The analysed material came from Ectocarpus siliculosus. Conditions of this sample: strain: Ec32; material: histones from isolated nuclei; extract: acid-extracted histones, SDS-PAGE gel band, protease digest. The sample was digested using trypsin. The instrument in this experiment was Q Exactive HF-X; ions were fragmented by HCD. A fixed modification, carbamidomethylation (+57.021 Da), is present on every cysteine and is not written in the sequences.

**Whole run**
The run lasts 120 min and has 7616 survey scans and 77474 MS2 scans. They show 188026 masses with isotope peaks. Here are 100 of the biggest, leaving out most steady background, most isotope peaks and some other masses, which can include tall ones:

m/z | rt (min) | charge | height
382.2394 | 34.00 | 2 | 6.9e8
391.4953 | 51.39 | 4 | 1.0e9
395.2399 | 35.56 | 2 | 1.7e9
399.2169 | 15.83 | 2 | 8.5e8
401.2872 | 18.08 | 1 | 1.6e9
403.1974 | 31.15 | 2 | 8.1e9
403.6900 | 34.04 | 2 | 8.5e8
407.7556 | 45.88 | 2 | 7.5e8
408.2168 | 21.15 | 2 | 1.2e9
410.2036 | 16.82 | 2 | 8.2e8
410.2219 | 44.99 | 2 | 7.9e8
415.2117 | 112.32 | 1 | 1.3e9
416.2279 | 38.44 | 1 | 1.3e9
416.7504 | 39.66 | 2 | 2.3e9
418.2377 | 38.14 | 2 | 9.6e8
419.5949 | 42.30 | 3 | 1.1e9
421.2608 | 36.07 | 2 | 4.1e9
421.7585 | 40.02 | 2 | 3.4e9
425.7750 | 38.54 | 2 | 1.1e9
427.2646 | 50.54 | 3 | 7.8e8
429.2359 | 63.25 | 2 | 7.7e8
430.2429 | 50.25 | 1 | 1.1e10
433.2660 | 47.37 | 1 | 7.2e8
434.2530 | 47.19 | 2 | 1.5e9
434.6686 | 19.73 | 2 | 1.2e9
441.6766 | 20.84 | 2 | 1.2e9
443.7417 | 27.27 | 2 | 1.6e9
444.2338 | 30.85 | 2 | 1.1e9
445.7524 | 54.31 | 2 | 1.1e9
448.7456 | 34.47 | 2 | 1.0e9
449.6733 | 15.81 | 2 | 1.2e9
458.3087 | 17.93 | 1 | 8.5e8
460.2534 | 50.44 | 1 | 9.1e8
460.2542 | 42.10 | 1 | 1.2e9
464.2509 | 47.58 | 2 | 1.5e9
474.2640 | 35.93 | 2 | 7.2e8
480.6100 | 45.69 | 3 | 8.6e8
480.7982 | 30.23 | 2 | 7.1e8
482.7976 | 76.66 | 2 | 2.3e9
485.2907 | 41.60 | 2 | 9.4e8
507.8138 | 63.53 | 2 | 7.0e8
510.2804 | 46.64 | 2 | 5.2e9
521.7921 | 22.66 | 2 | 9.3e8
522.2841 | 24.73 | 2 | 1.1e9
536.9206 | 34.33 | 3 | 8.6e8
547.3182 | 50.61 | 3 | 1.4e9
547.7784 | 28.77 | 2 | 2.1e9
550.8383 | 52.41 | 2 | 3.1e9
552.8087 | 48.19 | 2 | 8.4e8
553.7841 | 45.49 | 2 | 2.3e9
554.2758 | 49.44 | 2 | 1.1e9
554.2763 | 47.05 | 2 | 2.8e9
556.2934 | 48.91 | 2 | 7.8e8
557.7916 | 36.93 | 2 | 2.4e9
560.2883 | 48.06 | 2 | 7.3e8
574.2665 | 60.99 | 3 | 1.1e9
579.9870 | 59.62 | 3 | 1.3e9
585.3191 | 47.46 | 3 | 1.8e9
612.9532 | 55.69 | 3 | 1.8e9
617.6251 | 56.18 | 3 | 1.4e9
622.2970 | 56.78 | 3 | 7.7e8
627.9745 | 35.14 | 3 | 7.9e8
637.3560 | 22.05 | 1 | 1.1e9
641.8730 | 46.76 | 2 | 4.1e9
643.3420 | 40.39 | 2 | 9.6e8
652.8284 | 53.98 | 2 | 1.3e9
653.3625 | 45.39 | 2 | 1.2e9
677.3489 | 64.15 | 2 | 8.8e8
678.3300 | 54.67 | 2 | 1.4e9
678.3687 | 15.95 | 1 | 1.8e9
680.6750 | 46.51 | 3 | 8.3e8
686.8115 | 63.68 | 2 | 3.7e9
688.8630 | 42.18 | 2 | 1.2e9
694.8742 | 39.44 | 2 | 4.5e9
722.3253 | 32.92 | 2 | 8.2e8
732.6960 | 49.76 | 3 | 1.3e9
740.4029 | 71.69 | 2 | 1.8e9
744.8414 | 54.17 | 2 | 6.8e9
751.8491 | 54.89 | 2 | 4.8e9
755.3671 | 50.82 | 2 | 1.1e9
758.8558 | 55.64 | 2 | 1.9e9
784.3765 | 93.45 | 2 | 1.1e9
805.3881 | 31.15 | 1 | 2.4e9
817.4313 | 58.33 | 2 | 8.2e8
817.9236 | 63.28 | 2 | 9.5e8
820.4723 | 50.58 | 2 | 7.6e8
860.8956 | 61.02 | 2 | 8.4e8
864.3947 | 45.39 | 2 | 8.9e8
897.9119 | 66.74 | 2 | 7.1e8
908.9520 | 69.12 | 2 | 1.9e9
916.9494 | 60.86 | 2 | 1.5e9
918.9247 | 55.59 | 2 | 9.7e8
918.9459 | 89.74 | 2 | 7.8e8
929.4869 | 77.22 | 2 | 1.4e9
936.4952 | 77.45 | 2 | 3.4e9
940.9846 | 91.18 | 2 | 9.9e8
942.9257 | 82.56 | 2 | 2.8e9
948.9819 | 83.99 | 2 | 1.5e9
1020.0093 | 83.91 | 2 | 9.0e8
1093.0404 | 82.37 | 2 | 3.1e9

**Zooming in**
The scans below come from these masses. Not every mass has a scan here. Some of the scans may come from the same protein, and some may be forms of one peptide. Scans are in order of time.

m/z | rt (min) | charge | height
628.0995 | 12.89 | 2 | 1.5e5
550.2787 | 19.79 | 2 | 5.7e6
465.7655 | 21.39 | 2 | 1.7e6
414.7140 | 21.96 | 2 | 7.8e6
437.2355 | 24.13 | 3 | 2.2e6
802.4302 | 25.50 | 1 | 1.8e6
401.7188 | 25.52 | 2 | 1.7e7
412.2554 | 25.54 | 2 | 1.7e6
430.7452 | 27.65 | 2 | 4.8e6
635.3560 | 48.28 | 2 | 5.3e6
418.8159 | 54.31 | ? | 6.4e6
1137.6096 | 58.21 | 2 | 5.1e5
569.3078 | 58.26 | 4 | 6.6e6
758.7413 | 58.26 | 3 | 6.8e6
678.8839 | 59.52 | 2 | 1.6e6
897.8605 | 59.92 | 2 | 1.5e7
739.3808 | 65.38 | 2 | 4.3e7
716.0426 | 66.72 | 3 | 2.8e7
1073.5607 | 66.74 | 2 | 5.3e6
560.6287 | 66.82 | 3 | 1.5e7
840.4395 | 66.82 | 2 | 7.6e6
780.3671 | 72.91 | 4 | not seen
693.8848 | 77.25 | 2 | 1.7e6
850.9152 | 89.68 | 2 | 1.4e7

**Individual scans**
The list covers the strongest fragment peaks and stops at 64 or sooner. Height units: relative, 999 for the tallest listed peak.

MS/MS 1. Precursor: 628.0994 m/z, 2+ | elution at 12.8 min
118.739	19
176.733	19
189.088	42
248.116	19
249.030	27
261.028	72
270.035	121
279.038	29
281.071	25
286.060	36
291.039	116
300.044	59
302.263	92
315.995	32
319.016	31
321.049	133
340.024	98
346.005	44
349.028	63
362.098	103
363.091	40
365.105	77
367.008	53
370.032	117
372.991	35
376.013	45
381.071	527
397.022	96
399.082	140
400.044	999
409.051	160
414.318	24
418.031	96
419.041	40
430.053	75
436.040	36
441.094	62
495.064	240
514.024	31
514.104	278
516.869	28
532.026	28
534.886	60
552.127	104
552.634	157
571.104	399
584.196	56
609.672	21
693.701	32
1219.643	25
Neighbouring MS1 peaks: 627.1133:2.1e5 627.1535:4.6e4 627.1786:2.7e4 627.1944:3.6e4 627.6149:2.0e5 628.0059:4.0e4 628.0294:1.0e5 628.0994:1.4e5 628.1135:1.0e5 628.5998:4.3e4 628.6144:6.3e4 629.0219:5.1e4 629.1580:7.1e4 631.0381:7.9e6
Candidate peptides: no confident match

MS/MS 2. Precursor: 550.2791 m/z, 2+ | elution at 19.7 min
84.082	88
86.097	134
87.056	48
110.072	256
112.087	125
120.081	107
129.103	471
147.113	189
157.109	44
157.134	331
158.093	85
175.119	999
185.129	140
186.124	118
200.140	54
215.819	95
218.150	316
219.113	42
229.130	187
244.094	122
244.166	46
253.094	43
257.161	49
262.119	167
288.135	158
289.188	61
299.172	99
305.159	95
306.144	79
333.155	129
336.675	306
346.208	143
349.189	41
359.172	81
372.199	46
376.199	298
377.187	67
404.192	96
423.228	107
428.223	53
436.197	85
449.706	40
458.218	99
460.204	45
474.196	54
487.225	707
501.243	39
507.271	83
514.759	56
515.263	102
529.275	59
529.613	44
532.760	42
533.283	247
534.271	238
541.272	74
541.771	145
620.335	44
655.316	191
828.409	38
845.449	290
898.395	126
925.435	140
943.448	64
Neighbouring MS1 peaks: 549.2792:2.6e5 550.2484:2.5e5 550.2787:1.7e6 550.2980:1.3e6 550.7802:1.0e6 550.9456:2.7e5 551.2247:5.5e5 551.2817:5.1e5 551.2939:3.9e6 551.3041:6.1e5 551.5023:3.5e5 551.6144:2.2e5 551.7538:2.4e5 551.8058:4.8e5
Candidate peptides:
#1 ALNEPERDR - 98%
Protein: 60S ribosomal protein L12 (Esi_0194_0014, D7FPM0)
Assigned peaks: 175.12 y1+, 336.68 y5++, 458.22 y7++, 514.76 y8++, 185.13 b2+, 299.17 b3+, 925.44 b8+, 157.11 y1-H2O+, 158.09 y1-NH3+, 655.32 y5-NH3+, 898.40 y7-NH3+, 449.71 y7-NH3++, 157.13 a2+, 541.27 p-H2O++, 541.77 p-NH3++, 86.10 imm L/I, 87.06 imm N, 112.09 imm R-NH3

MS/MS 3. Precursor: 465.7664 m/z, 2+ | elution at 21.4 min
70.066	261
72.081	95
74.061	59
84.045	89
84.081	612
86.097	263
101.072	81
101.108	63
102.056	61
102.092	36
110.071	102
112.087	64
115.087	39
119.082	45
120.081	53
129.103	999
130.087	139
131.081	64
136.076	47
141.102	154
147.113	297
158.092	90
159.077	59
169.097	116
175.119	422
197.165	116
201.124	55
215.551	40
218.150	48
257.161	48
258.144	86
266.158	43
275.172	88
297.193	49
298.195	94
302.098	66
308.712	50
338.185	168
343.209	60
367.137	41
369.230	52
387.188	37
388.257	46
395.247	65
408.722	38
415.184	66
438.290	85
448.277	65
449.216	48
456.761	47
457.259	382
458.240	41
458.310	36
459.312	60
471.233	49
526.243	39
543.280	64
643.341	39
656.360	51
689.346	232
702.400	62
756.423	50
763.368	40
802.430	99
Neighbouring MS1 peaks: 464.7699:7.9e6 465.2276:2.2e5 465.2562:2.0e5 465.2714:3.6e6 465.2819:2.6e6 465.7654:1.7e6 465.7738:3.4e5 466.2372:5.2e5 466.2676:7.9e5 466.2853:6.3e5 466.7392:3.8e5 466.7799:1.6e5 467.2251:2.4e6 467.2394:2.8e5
Candidate peptides:
#1 KIGEDIQK - 99%
Protein: 60S ribosomal protein L12 (Esi_0194_0014, D7FPM0)
Assigned peaks: 147.11 y1+, 275.17 y2+, 388.26 y3+, 689.35 y6+, 802.43 y7+, 543.28 b5+, 656.36 b6+, 129.10 y1-H2O+, 130.09 y1-NH3+, 257.16 y2-H2O+, 258.14 y2-NH3+, 101.11 a1+, 456.76 p-H2O++, 457.26 p-NH3++, 302.10 internal-GED, 415.18 internal-IGED, 84.05 imm E-H2O, 84.08 imm K-NH3, 86.10 imm L/I, 101.07 imm Q, 102.06 imm E

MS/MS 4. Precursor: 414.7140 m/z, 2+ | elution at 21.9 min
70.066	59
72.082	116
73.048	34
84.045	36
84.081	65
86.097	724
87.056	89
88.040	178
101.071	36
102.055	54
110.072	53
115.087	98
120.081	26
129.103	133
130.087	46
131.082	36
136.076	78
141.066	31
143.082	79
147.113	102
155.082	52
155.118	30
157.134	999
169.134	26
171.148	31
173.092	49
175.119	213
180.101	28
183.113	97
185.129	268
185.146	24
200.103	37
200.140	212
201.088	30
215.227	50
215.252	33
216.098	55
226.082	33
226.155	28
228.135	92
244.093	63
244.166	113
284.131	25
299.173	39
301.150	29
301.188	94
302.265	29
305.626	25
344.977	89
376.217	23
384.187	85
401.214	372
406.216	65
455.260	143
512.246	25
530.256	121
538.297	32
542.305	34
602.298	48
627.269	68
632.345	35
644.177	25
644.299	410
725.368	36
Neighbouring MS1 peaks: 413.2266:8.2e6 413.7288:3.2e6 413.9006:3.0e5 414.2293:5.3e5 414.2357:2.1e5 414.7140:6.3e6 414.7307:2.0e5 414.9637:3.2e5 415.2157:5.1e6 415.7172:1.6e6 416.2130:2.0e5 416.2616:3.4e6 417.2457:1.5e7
Compared with scan 2, this peptide measures about 271.13 Da lighter. The peaks in common include that scan's b2+, b3+ and y1+.
Candidate peptides:
#1 ALNEPER - 90%
Protein: 60S ribosomal protein L12 (Esi_0194_0014, D7FPM0)
Assigned peaks: 175.12 y1+, 401.21 y3+, 530.26 y4+, 644.30 y5+, 185.13 b2+, 299.17 b3+, 384.19 y3-NH3+, 512.25 y4-H2O+, 627.27 y5-NH3+, 157.13 a2+, 200.14 internal-LN-CO, 216.10 internal-NE-CO, 226.08 internal-NE-H2O, 228.14 internal-LN, 244.09 internal-NE, 70.07 imm P, 84.05 imm E-H2O, 86.10 imm L/I, 87.06 imm N, 102.06 imm E

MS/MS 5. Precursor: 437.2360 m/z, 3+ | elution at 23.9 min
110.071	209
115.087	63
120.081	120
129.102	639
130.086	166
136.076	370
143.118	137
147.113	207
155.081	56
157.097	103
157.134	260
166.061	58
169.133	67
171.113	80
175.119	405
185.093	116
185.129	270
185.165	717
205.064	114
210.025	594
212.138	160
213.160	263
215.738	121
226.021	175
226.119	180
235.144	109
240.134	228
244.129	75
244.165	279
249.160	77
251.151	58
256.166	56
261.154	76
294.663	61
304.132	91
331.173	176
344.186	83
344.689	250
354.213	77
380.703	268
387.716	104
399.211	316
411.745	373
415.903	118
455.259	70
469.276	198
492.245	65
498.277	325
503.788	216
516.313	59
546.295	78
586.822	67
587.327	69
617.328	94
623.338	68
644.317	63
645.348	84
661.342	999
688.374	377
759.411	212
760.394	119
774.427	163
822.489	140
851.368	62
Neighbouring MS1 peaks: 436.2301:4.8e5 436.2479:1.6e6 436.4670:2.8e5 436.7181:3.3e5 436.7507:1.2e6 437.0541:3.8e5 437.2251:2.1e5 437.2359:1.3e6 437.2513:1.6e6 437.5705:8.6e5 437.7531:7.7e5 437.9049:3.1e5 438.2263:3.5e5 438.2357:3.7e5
Candidate peptides:
#1 M(+15.99)GVPSPQKPQPK - 99%
Protein: Peptidyl-prolyl cis-trans isomerase (Esi_0410_0006, D7G0K6)
Assigned peaks: 147.11 y1+, 244.17 y2+, 469.28 y4+, 235.14 y4++, 822.49 y7+, 411.75 y7++, 455.26 y8++, 503.79 y9++, 205.06 b2+, 304.13 b3+, 129.10 y1-H2O+, 130.09 y1-NH3+, 354.21 y3-H2O+, 240.13 b3-CH4SO+, 415.90 p-CH4SO+++

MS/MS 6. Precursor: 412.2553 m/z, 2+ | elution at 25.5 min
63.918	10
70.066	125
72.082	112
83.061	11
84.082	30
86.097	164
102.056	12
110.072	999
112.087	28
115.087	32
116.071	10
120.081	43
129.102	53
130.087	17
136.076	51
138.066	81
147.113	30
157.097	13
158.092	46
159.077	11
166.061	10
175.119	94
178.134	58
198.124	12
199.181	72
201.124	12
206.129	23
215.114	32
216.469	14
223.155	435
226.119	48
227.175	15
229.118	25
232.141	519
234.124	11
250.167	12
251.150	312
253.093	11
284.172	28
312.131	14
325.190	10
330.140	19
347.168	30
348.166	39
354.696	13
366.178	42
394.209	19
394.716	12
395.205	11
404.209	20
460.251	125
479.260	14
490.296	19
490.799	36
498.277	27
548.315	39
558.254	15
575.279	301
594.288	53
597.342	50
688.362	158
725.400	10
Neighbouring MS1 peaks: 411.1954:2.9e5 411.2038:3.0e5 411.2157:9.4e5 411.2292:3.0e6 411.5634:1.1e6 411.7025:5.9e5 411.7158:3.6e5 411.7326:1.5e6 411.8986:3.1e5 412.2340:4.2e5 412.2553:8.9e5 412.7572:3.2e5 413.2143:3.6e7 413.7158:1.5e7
Candidate peptides: not identified

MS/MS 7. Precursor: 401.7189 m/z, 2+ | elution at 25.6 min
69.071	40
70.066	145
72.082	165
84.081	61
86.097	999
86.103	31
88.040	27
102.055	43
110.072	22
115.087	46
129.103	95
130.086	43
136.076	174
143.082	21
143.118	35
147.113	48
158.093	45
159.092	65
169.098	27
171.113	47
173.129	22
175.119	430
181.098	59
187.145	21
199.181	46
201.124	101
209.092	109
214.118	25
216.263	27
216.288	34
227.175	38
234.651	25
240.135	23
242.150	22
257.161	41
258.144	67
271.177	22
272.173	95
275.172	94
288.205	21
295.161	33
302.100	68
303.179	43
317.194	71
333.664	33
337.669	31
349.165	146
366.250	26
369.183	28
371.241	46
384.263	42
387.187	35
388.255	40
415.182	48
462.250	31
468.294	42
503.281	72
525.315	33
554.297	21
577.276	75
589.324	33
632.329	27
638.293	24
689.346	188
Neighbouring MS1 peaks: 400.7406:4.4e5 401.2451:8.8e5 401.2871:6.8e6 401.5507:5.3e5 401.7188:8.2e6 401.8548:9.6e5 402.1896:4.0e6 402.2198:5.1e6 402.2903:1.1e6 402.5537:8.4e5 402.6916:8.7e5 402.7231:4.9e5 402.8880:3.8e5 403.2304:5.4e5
Relative to scan 3, this peptide measures about 128.09 Da lighter. Shared peaks include that scan's y1+, y2+, y3+ and y6+. Moved by the same mass: that scan's b5+ to 415.18 (b4+ here).
Candidate peptides:
#1 IGEDIQK - 99%
Protein: 60S ribosomal protein L12 (Esi_0194_0014, D7FPM0)
Assigned peaks: 147.11 y1+, 275.17 y2+, 388.26 y3+, 503.28 y4+, 632.33 y5+, 689.35 y6+, 171.11 b2+, 415.18 b4+, 129.10 y1-H2O+, 130.09 y1-NH3+, 257.16 y2-H2O+, 258.14 y2-NH3+, 143.12 a2+, 387.19 a4+, 302.10 internal-GED, 84.08 imm K-NH3, 86.10 imm L/I, 88.04 imm D, 102.06 imm E

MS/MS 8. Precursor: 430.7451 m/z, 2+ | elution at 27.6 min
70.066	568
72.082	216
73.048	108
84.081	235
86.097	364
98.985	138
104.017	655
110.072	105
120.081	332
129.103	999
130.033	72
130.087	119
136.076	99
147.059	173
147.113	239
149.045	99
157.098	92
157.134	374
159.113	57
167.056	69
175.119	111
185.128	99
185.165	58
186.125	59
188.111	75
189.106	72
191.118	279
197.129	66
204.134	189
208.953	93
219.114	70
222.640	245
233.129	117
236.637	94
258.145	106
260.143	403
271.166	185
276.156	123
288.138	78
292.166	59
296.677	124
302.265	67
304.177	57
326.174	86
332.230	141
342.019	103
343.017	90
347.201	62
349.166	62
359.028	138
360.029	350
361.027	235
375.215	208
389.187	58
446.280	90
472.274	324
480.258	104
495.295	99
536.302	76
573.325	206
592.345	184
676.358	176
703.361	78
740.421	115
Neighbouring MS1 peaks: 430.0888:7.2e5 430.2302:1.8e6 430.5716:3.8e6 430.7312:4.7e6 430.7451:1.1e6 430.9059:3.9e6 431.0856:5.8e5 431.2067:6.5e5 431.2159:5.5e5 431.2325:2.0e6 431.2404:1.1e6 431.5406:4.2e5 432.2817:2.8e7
Candidate peptides:
#1 AITEVTAR - 90%
Protein: Peptidyl-prolyl cis-trans isomerase (Esi_0410_0006, D7G0K6)
Assigned peaks: 175.12 y1+, 347.20 y3+, 446.28 y4+, 676.36 y6+, 185.13 b2+, 157.13 a2+, 72.08 imm V, 86.10 imm L/I
Probable co-eluting peptide: AFRPPEPYKGK (3+), giving 147.11 y1+, 204.13 y2+, 219.11 b2+, 332.23 y3+, 375.22 b3+, 495.30 y4+, 592.35 y5+

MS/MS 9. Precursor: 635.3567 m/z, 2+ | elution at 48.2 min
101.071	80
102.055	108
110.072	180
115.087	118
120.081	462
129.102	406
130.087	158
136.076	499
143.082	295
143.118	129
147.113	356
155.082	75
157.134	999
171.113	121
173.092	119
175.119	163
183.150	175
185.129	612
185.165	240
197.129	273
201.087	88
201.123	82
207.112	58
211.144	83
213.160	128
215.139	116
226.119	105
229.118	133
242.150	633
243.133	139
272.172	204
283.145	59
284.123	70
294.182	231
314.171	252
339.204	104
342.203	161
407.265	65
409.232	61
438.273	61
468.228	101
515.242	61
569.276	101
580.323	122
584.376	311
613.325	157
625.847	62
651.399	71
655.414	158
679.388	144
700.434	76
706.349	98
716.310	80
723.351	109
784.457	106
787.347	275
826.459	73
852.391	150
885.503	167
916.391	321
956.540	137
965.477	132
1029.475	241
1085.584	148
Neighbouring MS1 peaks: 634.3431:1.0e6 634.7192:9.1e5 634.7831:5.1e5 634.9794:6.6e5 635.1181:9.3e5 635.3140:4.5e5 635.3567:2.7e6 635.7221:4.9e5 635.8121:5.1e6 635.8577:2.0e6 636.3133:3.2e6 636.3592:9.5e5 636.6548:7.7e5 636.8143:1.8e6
Candidate peptides:
#1 AIEATEAPQLVK - 99%
Protein: ApaG domain-containing protein (Esi_0032_0107, D7FX50)
Assigned peaks: 147.11 y1+, 584.38 y5+, 655.41 y6+, 784.46 y7+, 885.50 y8+, 956.54 y9+, 1085.58 y10+, 185.13 b2+, 314.17 b3+, 129.10 y1-H2O+, 130.09 y1-NH3+, 157.13 a2+, 339.20 internal-PQL, 438.27 internal-PQLV, 101.07 imm Q, 102.06 imm E

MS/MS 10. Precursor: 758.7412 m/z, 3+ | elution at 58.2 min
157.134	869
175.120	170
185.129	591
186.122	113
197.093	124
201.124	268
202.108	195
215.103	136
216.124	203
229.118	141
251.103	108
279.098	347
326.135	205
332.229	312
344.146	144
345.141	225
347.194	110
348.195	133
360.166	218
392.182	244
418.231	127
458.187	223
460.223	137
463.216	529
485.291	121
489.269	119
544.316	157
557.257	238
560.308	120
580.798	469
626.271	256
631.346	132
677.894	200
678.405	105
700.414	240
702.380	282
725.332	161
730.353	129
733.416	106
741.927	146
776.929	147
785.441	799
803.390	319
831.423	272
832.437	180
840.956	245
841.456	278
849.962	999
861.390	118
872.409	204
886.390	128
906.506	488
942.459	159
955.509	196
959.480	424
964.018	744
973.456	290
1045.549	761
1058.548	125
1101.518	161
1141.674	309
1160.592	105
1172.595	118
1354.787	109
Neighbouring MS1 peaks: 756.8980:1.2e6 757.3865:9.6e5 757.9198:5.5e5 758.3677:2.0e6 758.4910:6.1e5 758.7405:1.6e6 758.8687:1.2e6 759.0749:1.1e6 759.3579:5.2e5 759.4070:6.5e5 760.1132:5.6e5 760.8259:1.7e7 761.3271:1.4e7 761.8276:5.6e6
Candidate peptides:
#1 ALYDIESQNVNTLIRPDGKK - 99%
Protein: Large ribosomal subunit protein uL23 N-terminal domain-containing protein (Esi_0184_0026, D7FP15)
Assigned peaks: 332.23 y3+, 544.32 y5+, 700.41 y6+, 1141.67 y10+, 1354.79 y12+, 677.89 y12++, 741.93 y13++, 785.44 y14++, 849.96 y15++, 906.51 y16++, 964.02 y17++, 1045.55 y18++, 185.13 b2+, 348.20 b3+, 463.22 b4+, 733.42 y13-NH3++, 776.93 y14-NH3++, 840.96 y15-H2O++, 841.46 y15-NH3++, 955.51 y17-NH3++, 157.13 a2+, 186.12 internal-GK, 201.12 internal-DI-CO, 229.12 internal-DI, 251.10 internal-YD-CO, 279.10 internal-YD, 345.14 internal-ESQ, 392.18 internal-LYD

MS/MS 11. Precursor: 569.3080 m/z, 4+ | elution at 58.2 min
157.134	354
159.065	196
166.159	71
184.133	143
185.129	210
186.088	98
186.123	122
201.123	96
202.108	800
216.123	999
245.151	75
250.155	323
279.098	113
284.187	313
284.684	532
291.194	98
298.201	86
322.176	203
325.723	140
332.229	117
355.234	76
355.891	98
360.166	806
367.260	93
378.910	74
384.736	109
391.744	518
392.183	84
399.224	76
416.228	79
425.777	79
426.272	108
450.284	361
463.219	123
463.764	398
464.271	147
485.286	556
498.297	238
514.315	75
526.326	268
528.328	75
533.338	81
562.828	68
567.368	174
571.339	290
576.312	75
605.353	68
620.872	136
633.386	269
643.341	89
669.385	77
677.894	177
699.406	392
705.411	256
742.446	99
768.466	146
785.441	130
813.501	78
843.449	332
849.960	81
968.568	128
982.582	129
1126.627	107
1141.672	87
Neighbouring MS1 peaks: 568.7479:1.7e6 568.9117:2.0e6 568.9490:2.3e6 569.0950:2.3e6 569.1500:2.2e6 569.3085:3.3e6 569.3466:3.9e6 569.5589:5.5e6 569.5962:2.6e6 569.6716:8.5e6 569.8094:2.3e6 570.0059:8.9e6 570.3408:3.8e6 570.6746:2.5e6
The same neutral mass as scan 10, at another charge and at about the same time. Recurring here: that scan's b2+, b4+, y3+, y10+, y12++, y14++ and y15++.
Candidate peptides:
#1 ALYDIESQNVNTLIRPDGKK - 99%
Protein: Large ribosomal subunit protein uL23 N-terminal domain-containing protein (Esi_0184_0026, D7FP15)
Assigned peaks: 332.23 y3+, 813.50 y7+, 514.32 y9++, 1141.67 y10+, 571.34 y10++, 620.87 y11++, 677.89 y12++, 785.44 y14++, 849.96 y15++, 185.13 b2+, 463.22 b4+, 562.83 y10-NH3++, 669.39 y12-NH3++, 157.13 a2+

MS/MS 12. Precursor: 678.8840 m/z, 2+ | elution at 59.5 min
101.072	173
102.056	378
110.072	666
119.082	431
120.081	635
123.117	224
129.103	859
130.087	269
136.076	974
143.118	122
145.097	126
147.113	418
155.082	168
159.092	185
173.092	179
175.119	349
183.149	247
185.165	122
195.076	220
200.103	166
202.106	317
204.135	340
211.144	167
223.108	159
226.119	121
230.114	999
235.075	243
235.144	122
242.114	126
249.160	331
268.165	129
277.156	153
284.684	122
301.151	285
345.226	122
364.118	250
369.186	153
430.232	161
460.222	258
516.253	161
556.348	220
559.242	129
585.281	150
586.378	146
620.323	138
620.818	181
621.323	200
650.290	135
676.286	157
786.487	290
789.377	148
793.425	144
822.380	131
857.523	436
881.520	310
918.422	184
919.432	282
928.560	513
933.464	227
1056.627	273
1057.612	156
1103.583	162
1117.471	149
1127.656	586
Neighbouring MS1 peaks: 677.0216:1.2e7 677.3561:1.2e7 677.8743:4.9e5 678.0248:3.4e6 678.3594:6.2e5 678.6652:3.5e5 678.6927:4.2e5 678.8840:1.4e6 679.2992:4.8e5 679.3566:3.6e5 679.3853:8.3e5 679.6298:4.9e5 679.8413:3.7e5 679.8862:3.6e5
Candidate peptides:
#1 TQAQAASILQGLR - 99%
Protein: Peptidyl-prolyl cis-trans isomerase (Esi_0410_0006, D7G0K6)
Assigned peaks: 175.12 y1+, 345.23 y3+, 786.49 y7+, 857.52 y8+, 928.56 y9+, 1056.63 y10+, 1127.66 y11+, 230.11 b2+, 301.15 b3+, 101.07 imm Q

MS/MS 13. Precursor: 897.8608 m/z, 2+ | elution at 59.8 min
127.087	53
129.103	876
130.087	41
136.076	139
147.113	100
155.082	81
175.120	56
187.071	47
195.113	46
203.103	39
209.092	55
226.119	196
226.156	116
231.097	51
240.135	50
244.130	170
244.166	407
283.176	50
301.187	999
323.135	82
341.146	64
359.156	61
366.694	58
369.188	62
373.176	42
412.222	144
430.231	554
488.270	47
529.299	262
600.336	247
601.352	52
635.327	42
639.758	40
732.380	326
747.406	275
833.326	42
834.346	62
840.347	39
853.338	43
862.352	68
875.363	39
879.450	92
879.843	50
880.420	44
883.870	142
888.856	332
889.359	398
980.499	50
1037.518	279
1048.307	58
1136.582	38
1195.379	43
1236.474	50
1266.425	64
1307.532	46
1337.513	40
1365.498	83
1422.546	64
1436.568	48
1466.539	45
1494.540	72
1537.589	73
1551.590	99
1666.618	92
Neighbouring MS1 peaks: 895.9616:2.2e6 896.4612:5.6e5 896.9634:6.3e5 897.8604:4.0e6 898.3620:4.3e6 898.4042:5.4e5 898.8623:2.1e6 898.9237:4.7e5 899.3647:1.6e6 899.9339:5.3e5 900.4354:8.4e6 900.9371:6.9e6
Candidate peptides:
#1 KEEEEEDDDDDTVAR - 50%
Protein: Ankyrin repeat protein (Esi_0038_0108, D8LM05), if the peptide is right
Assigned peaks: 175.12 y1+, 1537.59 y13+, 1666.62 y14+, 889.36 b7+, 240.14 b2-H2O+, 888.86 p-H2O++

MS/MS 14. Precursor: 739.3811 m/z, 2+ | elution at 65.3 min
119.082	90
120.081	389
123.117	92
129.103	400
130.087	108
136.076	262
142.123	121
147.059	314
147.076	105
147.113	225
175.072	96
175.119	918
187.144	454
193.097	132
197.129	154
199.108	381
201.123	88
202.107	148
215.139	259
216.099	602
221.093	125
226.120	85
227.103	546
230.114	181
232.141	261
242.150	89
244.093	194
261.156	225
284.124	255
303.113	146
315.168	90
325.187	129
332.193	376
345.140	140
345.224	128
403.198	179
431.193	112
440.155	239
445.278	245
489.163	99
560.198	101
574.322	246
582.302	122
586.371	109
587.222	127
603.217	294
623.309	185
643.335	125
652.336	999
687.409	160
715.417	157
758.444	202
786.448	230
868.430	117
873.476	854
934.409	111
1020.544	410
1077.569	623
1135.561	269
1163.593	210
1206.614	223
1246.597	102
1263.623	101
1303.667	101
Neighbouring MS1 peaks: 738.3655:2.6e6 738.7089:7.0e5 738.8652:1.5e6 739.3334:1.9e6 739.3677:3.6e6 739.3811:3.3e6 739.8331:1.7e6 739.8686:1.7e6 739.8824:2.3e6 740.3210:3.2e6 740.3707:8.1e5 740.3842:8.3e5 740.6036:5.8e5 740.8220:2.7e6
Candidate peptides:
#1 LTQDFDALEIANK - 99%
Protein: Large ribosomal subunit protein uL23 N-terminal domain-containing protein (Esi_0184_0026, D7FP15)
Assigned peaks: 147.11 y1+, 261.16 y2+, 332.19 y3+, 445.28 y4+, 574.32 y5+, 687.41 y6+, 758.44 y7+, 873.48 y8+, 1020.54 y9+, 1135.56 y10+, 1263.62 y11+, 215.14 b2+, 129.10 y1-H2O+, 130.09 y1-NH3+, 315.17 y3-NH3+, 1246.60 y11-NH3+, 623.31 y11-H2O++, 197.13 b2-H2O+, 325.19 b3-H2O+, 187.14 a2+, 345.14 internal-TQD, 120.08 imm F

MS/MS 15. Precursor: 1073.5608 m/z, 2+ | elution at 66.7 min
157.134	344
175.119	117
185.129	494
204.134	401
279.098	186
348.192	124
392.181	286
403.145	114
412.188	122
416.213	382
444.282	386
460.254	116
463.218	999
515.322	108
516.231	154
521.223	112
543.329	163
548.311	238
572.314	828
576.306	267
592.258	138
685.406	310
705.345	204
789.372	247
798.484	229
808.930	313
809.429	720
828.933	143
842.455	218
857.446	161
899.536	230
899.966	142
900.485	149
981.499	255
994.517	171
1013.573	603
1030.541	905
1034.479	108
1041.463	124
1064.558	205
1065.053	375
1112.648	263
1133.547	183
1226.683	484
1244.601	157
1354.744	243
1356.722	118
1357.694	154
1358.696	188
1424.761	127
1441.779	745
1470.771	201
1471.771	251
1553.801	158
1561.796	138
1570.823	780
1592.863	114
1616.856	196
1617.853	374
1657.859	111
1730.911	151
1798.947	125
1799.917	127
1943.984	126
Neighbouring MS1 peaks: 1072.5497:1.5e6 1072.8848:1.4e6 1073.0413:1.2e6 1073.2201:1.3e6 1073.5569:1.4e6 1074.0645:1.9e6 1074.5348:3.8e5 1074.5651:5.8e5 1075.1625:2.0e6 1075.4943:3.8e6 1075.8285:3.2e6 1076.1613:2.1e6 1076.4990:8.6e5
Against scan 10, this peptide measures about 128.09 Da lighter. Shared peaks include scan 10's b2+, b3+ and b4+. Shifted by that mass: scan 10's y3+ to 204.13 (y2+ here), y5+ to 416.21 (y4+ here), y6+ to 572.31 (y5+ here), y10+ to 1013.57 (y9+ here), y12+ to 1226.68 (y11+ here).
Candidate peptides:
#1 ALYDIESQNVNTLIRPDGK - 99%
Protein: Large ribosomal subunit protein uL23 N-terminal domain-containing protein (Esi_0184_0026, D7FP15)
Assigned peaks: 204.13 y2+, 416.21 y4+, 572.31 y5+, 685.41 y6+, 798.48 y7+, 899.54 y8+, 1013.57 y9+, 1112.65 y10+, 1226.68 y11+, 1354.74 y12+, 1441.78 y13+, 1570.82 y14+, 842.46 y15++, 899.97 y16++, 981.50 y17++, 185.13 b2+, 348.19 b3+, 463.22 b4+, 576.31 b5+, 705.35 b6+, 1034.48 b9+, 1133.55 b10+, 1730.91 b15+, 548.31 y10-NH3++, 1424.76 y13-NH3+, 1553.80 y14-NH3+, 1943.98 y17-H2O+, 857.45 b15-NH3++, 157.13 a2+, 1064.56 p-H2O++, 1065.05 p-NH3++, 279.10 internal-YD, 392.18 internal-LYD, 521.22 internal-YDIE

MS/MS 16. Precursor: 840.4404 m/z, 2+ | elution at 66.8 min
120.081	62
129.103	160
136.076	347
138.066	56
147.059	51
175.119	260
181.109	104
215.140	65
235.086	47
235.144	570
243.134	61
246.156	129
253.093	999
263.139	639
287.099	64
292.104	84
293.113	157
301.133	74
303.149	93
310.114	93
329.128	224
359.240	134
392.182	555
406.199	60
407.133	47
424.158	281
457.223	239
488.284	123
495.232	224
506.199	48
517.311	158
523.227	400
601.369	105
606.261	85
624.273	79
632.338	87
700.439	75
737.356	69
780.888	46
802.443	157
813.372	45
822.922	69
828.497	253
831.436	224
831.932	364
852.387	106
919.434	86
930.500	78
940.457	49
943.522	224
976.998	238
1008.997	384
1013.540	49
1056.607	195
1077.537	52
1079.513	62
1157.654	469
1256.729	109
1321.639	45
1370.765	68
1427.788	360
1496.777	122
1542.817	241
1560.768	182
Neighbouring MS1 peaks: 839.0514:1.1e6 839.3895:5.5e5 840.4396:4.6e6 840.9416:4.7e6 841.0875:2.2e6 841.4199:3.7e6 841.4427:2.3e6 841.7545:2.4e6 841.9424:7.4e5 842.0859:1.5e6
Candidate peptides:
#1 HDGNVTLDQVIEIAR - 99%
Protein: 60S ribosomal protein L12 (Esi_0194_0014, D7FPM0)
Assigned peaks: 175.12 y1+, 246.16 y2+, 359.24 y3+, 488.28 y4+, 601.37 y5+, 700.44 y6+, 828.50 y7+, 943.52 y8+, 1056.61 y9+, 1157.65 y10+, 1256.73 y11+, 1370.77 y12+, 1427.79 y13+, 1542.82 y14+, 253.09 b2+, 310.11 b3+, 424.16 b4+, 523.23 b5+, 624.27 b6+, 737.36 b7+, 852.39 b8+, 1079.51 b10+, 1321.64 b12+, 235.09 b2-H2O+, 292.10 b3-H2O+, 407.13 b4-NH3+, 506.20 b5-NH3+, 606.26 b6-H2O+, 495.23 a5+, 831.44 p-H2O++, 831.93 p-NH3++, 215.14 internal-TL, 243.13 internal-IE, 287.10 internal-DGN

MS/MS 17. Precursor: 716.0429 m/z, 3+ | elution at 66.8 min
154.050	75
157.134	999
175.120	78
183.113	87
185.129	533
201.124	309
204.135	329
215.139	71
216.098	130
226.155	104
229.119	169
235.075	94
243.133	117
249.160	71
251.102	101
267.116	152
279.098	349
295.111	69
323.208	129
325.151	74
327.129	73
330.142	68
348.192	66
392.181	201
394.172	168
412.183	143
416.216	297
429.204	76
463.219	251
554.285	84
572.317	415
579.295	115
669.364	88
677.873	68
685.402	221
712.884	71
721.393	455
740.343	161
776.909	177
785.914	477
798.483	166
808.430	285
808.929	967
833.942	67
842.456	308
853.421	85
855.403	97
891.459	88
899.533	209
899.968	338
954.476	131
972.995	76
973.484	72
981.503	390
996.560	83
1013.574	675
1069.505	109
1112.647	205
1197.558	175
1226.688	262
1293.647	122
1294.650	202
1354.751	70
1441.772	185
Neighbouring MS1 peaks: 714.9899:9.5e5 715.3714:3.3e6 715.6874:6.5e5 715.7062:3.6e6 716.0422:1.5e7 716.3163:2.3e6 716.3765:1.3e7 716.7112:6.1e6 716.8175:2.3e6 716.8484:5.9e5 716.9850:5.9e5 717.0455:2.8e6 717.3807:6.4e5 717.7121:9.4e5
Same neutral mass as scan 15, at another charge and at about the same time. Recurring here: scan 15's y9+, y10+, y11+, y12+, y13+, y15++, y16++ and y17++.
Candidate peptides:
#1 ALYDIESQNVNTLIRPDGK - 99%
Protein: Large ribosomal subunit protein uL23 N-terminal domain-containing protein (Esi_0184_0026, D7FP15)
Assigned peaks: 204.14 y2+, 416.22 y4+, 572.32 y5+, 685.40 y6+, 798.48 y7+, 899.53 y8+, 1013.57 y9+, 1112.65 y10+, 1226.69 y11+, 1354.75 y12+, 677.87 y12++, 1441.77 y13+, 721.39 y13++, 785.91 y14++, 842.46 y15++, 899.97 y16++, 981.50 y17++, 185.13 b2+, 348.19 b3+, 463.22 b4+, 669.36 y12-NH3++, 712.88 y13-NH3++, 776.91 y14-H2O++, 833.94 y15-NH3++, 891.46 y16-NH3++, 973.00 y17-NH3++, 157.13 a2+, 201.12 internal-DI-CO, 215.14 internal-TL, 216.10 internal-SQ, 229.12 internal-DI, 243.13 internal-IE, 251.10 internal-YD-CO, 279.10 internal-YD, 330.14 internal-SQN, 392.18 internal-LYD
Probable co-eluting peptide: SM(+15.99)QDTLADMFTR (2+), giving 175.12 y1+, 235.08 b2+, 740.34 y6+, 853.42 y7+, 954.48 y8+, 1069.51 y9+, 1197.56 y10+

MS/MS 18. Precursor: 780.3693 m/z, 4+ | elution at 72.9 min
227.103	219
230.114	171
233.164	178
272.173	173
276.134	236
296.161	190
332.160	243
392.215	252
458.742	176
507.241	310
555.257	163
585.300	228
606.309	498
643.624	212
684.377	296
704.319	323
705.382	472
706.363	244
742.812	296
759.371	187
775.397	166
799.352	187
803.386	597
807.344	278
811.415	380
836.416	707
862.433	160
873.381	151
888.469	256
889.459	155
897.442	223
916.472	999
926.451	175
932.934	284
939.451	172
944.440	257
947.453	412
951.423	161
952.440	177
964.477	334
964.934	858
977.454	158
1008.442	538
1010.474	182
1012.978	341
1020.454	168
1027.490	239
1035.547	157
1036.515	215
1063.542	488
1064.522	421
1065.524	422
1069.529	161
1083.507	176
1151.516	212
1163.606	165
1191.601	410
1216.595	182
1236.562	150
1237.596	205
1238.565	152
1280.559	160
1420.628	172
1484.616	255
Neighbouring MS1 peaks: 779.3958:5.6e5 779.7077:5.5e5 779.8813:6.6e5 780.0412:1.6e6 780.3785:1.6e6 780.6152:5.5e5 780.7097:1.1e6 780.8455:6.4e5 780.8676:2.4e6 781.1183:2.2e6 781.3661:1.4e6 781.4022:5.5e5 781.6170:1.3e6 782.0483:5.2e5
Candidate peptides: no reliable match

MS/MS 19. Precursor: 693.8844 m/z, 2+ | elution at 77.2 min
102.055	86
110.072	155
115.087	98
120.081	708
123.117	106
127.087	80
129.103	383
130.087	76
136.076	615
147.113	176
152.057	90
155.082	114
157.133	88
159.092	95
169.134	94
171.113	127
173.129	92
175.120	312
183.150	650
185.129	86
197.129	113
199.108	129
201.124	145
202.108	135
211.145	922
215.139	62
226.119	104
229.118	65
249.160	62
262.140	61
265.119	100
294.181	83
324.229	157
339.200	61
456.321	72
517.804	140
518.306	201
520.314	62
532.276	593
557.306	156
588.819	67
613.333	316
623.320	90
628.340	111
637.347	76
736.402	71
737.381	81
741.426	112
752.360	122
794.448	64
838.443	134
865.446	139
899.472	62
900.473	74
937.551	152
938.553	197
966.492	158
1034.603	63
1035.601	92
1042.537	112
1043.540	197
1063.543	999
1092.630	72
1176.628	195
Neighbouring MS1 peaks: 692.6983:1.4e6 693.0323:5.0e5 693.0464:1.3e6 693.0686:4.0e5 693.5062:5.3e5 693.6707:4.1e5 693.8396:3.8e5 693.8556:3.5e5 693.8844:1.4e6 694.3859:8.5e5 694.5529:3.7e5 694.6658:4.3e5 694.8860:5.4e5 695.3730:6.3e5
Candidate peptides:
#1 LPLPTLEETFAR - 99%
Protein: Carnitine O-acetyltransferase, mitochondrial (Esi_0014_0159, D8LEZ7)
Assigned peaks: 175.12 y1+, 623.32 y5+, 752.36 y6+, 865.45 y7+, 966.49 y8+, 1063.54 y9+, 532.28 y9++, 1176.63 y10+, 588.82 y10++, 637.35 y11++, 211.15 b2+, 324.23 b3+, 628.34 y11-H2O++, 183.15 a2+, 171.11 internal-PT-CO, 197.13 internal-TL-H2O, 199.11 internal-PT, 215.14 internal-TL, 102.06 imm E, 120.08 imm F
Probable co-eluting peptide: RLDLDPQFGPPVLAPAVDR (3+), giving 557.31 y5+, 613.33 b5+, 741.43 y7+, 838.44 b7+, 937.55 y9+, 1034.60 y10+, 1042.54 b9+

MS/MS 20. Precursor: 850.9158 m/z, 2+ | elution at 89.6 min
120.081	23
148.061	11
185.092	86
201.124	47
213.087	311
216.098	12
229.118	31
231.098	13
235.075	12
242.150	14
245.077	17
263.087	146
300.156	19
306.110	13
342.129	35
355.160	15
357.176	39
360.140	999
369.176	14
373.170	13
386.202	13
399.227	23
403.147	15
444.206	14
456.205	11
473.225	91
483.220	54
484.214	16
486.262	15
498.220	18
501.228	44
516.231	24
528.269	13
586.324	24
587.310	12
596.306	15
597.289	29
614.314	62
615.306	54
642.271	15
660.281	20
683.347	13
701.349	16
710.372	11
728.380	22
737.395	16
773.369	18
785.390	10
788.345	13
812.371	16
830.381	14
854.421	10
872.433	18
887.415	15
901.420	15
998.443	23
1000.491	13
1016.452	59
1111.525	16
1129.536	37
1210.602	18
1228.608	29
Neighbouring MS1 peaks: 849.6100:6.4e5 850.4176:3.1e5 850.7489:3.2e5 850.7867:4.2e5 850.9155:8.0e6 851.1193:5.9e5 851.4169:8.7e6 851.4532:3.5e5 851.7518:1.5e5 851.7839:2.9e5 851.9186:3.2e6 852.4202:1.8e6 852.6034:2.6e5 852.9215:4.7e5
Candidate peptides:
#1 DIQSGISEGEIVIPDE - 99%
Protein: 60S ribosomal protein L12 (Esi_0194_0014, D7FPM0)
Assigned peaks: 148.06 y1+, 263.09 y2+, 360.14 y3+, 473.23 y4+, 1000.49 y9+, 229.12 b2+, 357.18 b3+, 444.21 b4+, 501.23 b5+, 614.31 b6+, 701.35 b7+, 830.38 b8+, 887.42 b9+, 1016.45 b10+, 1129.54 b11+, 1228.61 b12+, 245.08 y2-H2O+, 342.13 y3-H2O+, 483.22 b5-H2O+, 596.31 b6-H2O+, 597.29 b6-NH3+, 812.37 b8-H2O+, 998.44 b10-H2O+, 1111.53 b11-H2O+, 1210.60 b12-H2O+, 201.12 a2+, 185.09 internal-PD-CO, 213.09 internal-PD, 216.10 internal-QS, 242.15 internal-IQ, 300.16 internal-GEI, 386.20 internal-IQSG, 399.23 internal-GEIV, 403.15 internal-SEGE

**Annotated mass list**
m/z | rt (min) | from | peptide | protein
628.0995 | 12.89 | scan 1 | unlabelled | -
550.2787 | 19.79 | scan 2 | ALNEPERDR | 60S ribosomal protein L12 (D7FPM0)
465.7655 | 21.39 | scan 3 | KIGEDIQK | 60S ribosomal protein L12 (D7FPM0)
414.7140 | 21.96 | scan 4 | ALNEPER | 60S ribosomal protein L12 (D7FPM0)
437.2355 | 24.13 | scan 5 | M(+15.99)GVPSPQKPQPK | Peptidyl-prolyl cis-trans isomerase (D7G0K6)
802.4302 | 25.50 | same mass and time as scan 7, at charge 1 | IGEDIQK | 60S ribosomal protein L12 (D7FPM0)
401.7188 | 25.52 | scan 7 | IGEDIQK | 60S ribosomal protein L12 (D7FPM0)
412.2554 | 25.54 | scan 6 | unlabelled | -
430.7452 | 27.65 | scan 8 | AITEVTAR | Peptidyl-prolyl cis-trans isomerase (D7G0K6)
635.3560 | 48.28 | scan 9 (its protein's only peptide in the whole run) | AIEATEAPQLVK | ApaG domain-containing protein (D7FX50) (rests on one peptide)
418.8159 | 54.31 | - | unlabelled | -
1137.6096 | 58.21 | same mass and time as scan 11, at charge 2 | ALYDIESQNVNTLIRPDGKK | Large ribosomal subunit protein uL23 N-terminal domain-containing protein (D7FP15)
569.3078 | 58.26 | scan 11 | ALYDIESQNVNTLIRPDGKK | Large ribosomal subunit protein uL23 N-terminal domain-containing protein (D7FP15)
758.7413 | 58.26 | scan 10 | ALYDIESQNVNTLIRPDGKK | Large ribosomal subunit protein uL23 N-terminal domain-containing protein (D7FP15)
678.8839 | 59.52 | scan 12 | TQAQAASILQGLR | Peptidyl-prolyl cis-trans isomerase (D7G0K6)
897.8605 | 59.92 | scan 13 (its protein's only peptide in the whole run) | KEEEEEDDDDDTVAR (only a guess) | Ankyrin repeat protein (D8LM05), if the peptide is right (rests on one peptide)
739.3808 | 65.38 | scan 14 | LTQDFDALEIANK | Large ribosomal subunit protein uL23 N-terminal domain-containing protein (D7FP15)
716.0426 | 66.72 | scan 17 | ALYDIESQNVNTLIRPDGK | Large ribosomal subunit protein uL23 N-terminal domain-containing protein (D7FP15)
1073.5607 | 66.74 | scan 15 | ALYDIESQNVNTLIRPDGK | Large ribosomal subunit protein uL23 N-terminal domain-containing protein (D7FP15)
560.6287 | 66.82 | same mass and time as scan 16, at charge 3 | HDGNVTLDQVIEIAR | 60S ribosomal protein L12 (D7FPM0)
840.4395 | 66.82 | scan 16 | HDGNVTLDQVIEIAR | 60S ribosomal protein L12 (D7FPM0)
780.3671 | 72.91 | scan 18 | unlabelled | -
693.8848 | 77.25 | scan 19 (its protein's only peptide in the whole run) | LPLPTLEETFAR | Carnitine O-acetyltransferase, mitochondrial (D8LEZ7) (rests on one peptide)
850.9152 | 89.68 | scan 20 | DIQSGISEGEIVIPDE | 60S ribosomal protein L12 (D7FPM0)

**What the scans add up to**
- Scans 2, 3, 4, 7, 16 and 20: 6 peptides of 60S ribosomal protein L12 (Esi_0194_0014, D7FPM0). These scans cover residues 41-48, 84-92, 100-114 and 150-165 of its 165 residues.
- Scans 5, 8 and 12: 3 peptides of Peptidyl-prolyl cis-trans isomerase (Esi_0410_0006, D7G0K6). These scans cover residues 1-20 and 47-59 of its 117 residues.
- Scans 10, 11, 14, 15 and 17: 3 peptides of Large ribosomal subunit protein uL23 N-terminal domain-containing protein (Esi_0184_0026, D7FP15). These scans cover residues 103-122 and 128-140 of its 144 residues.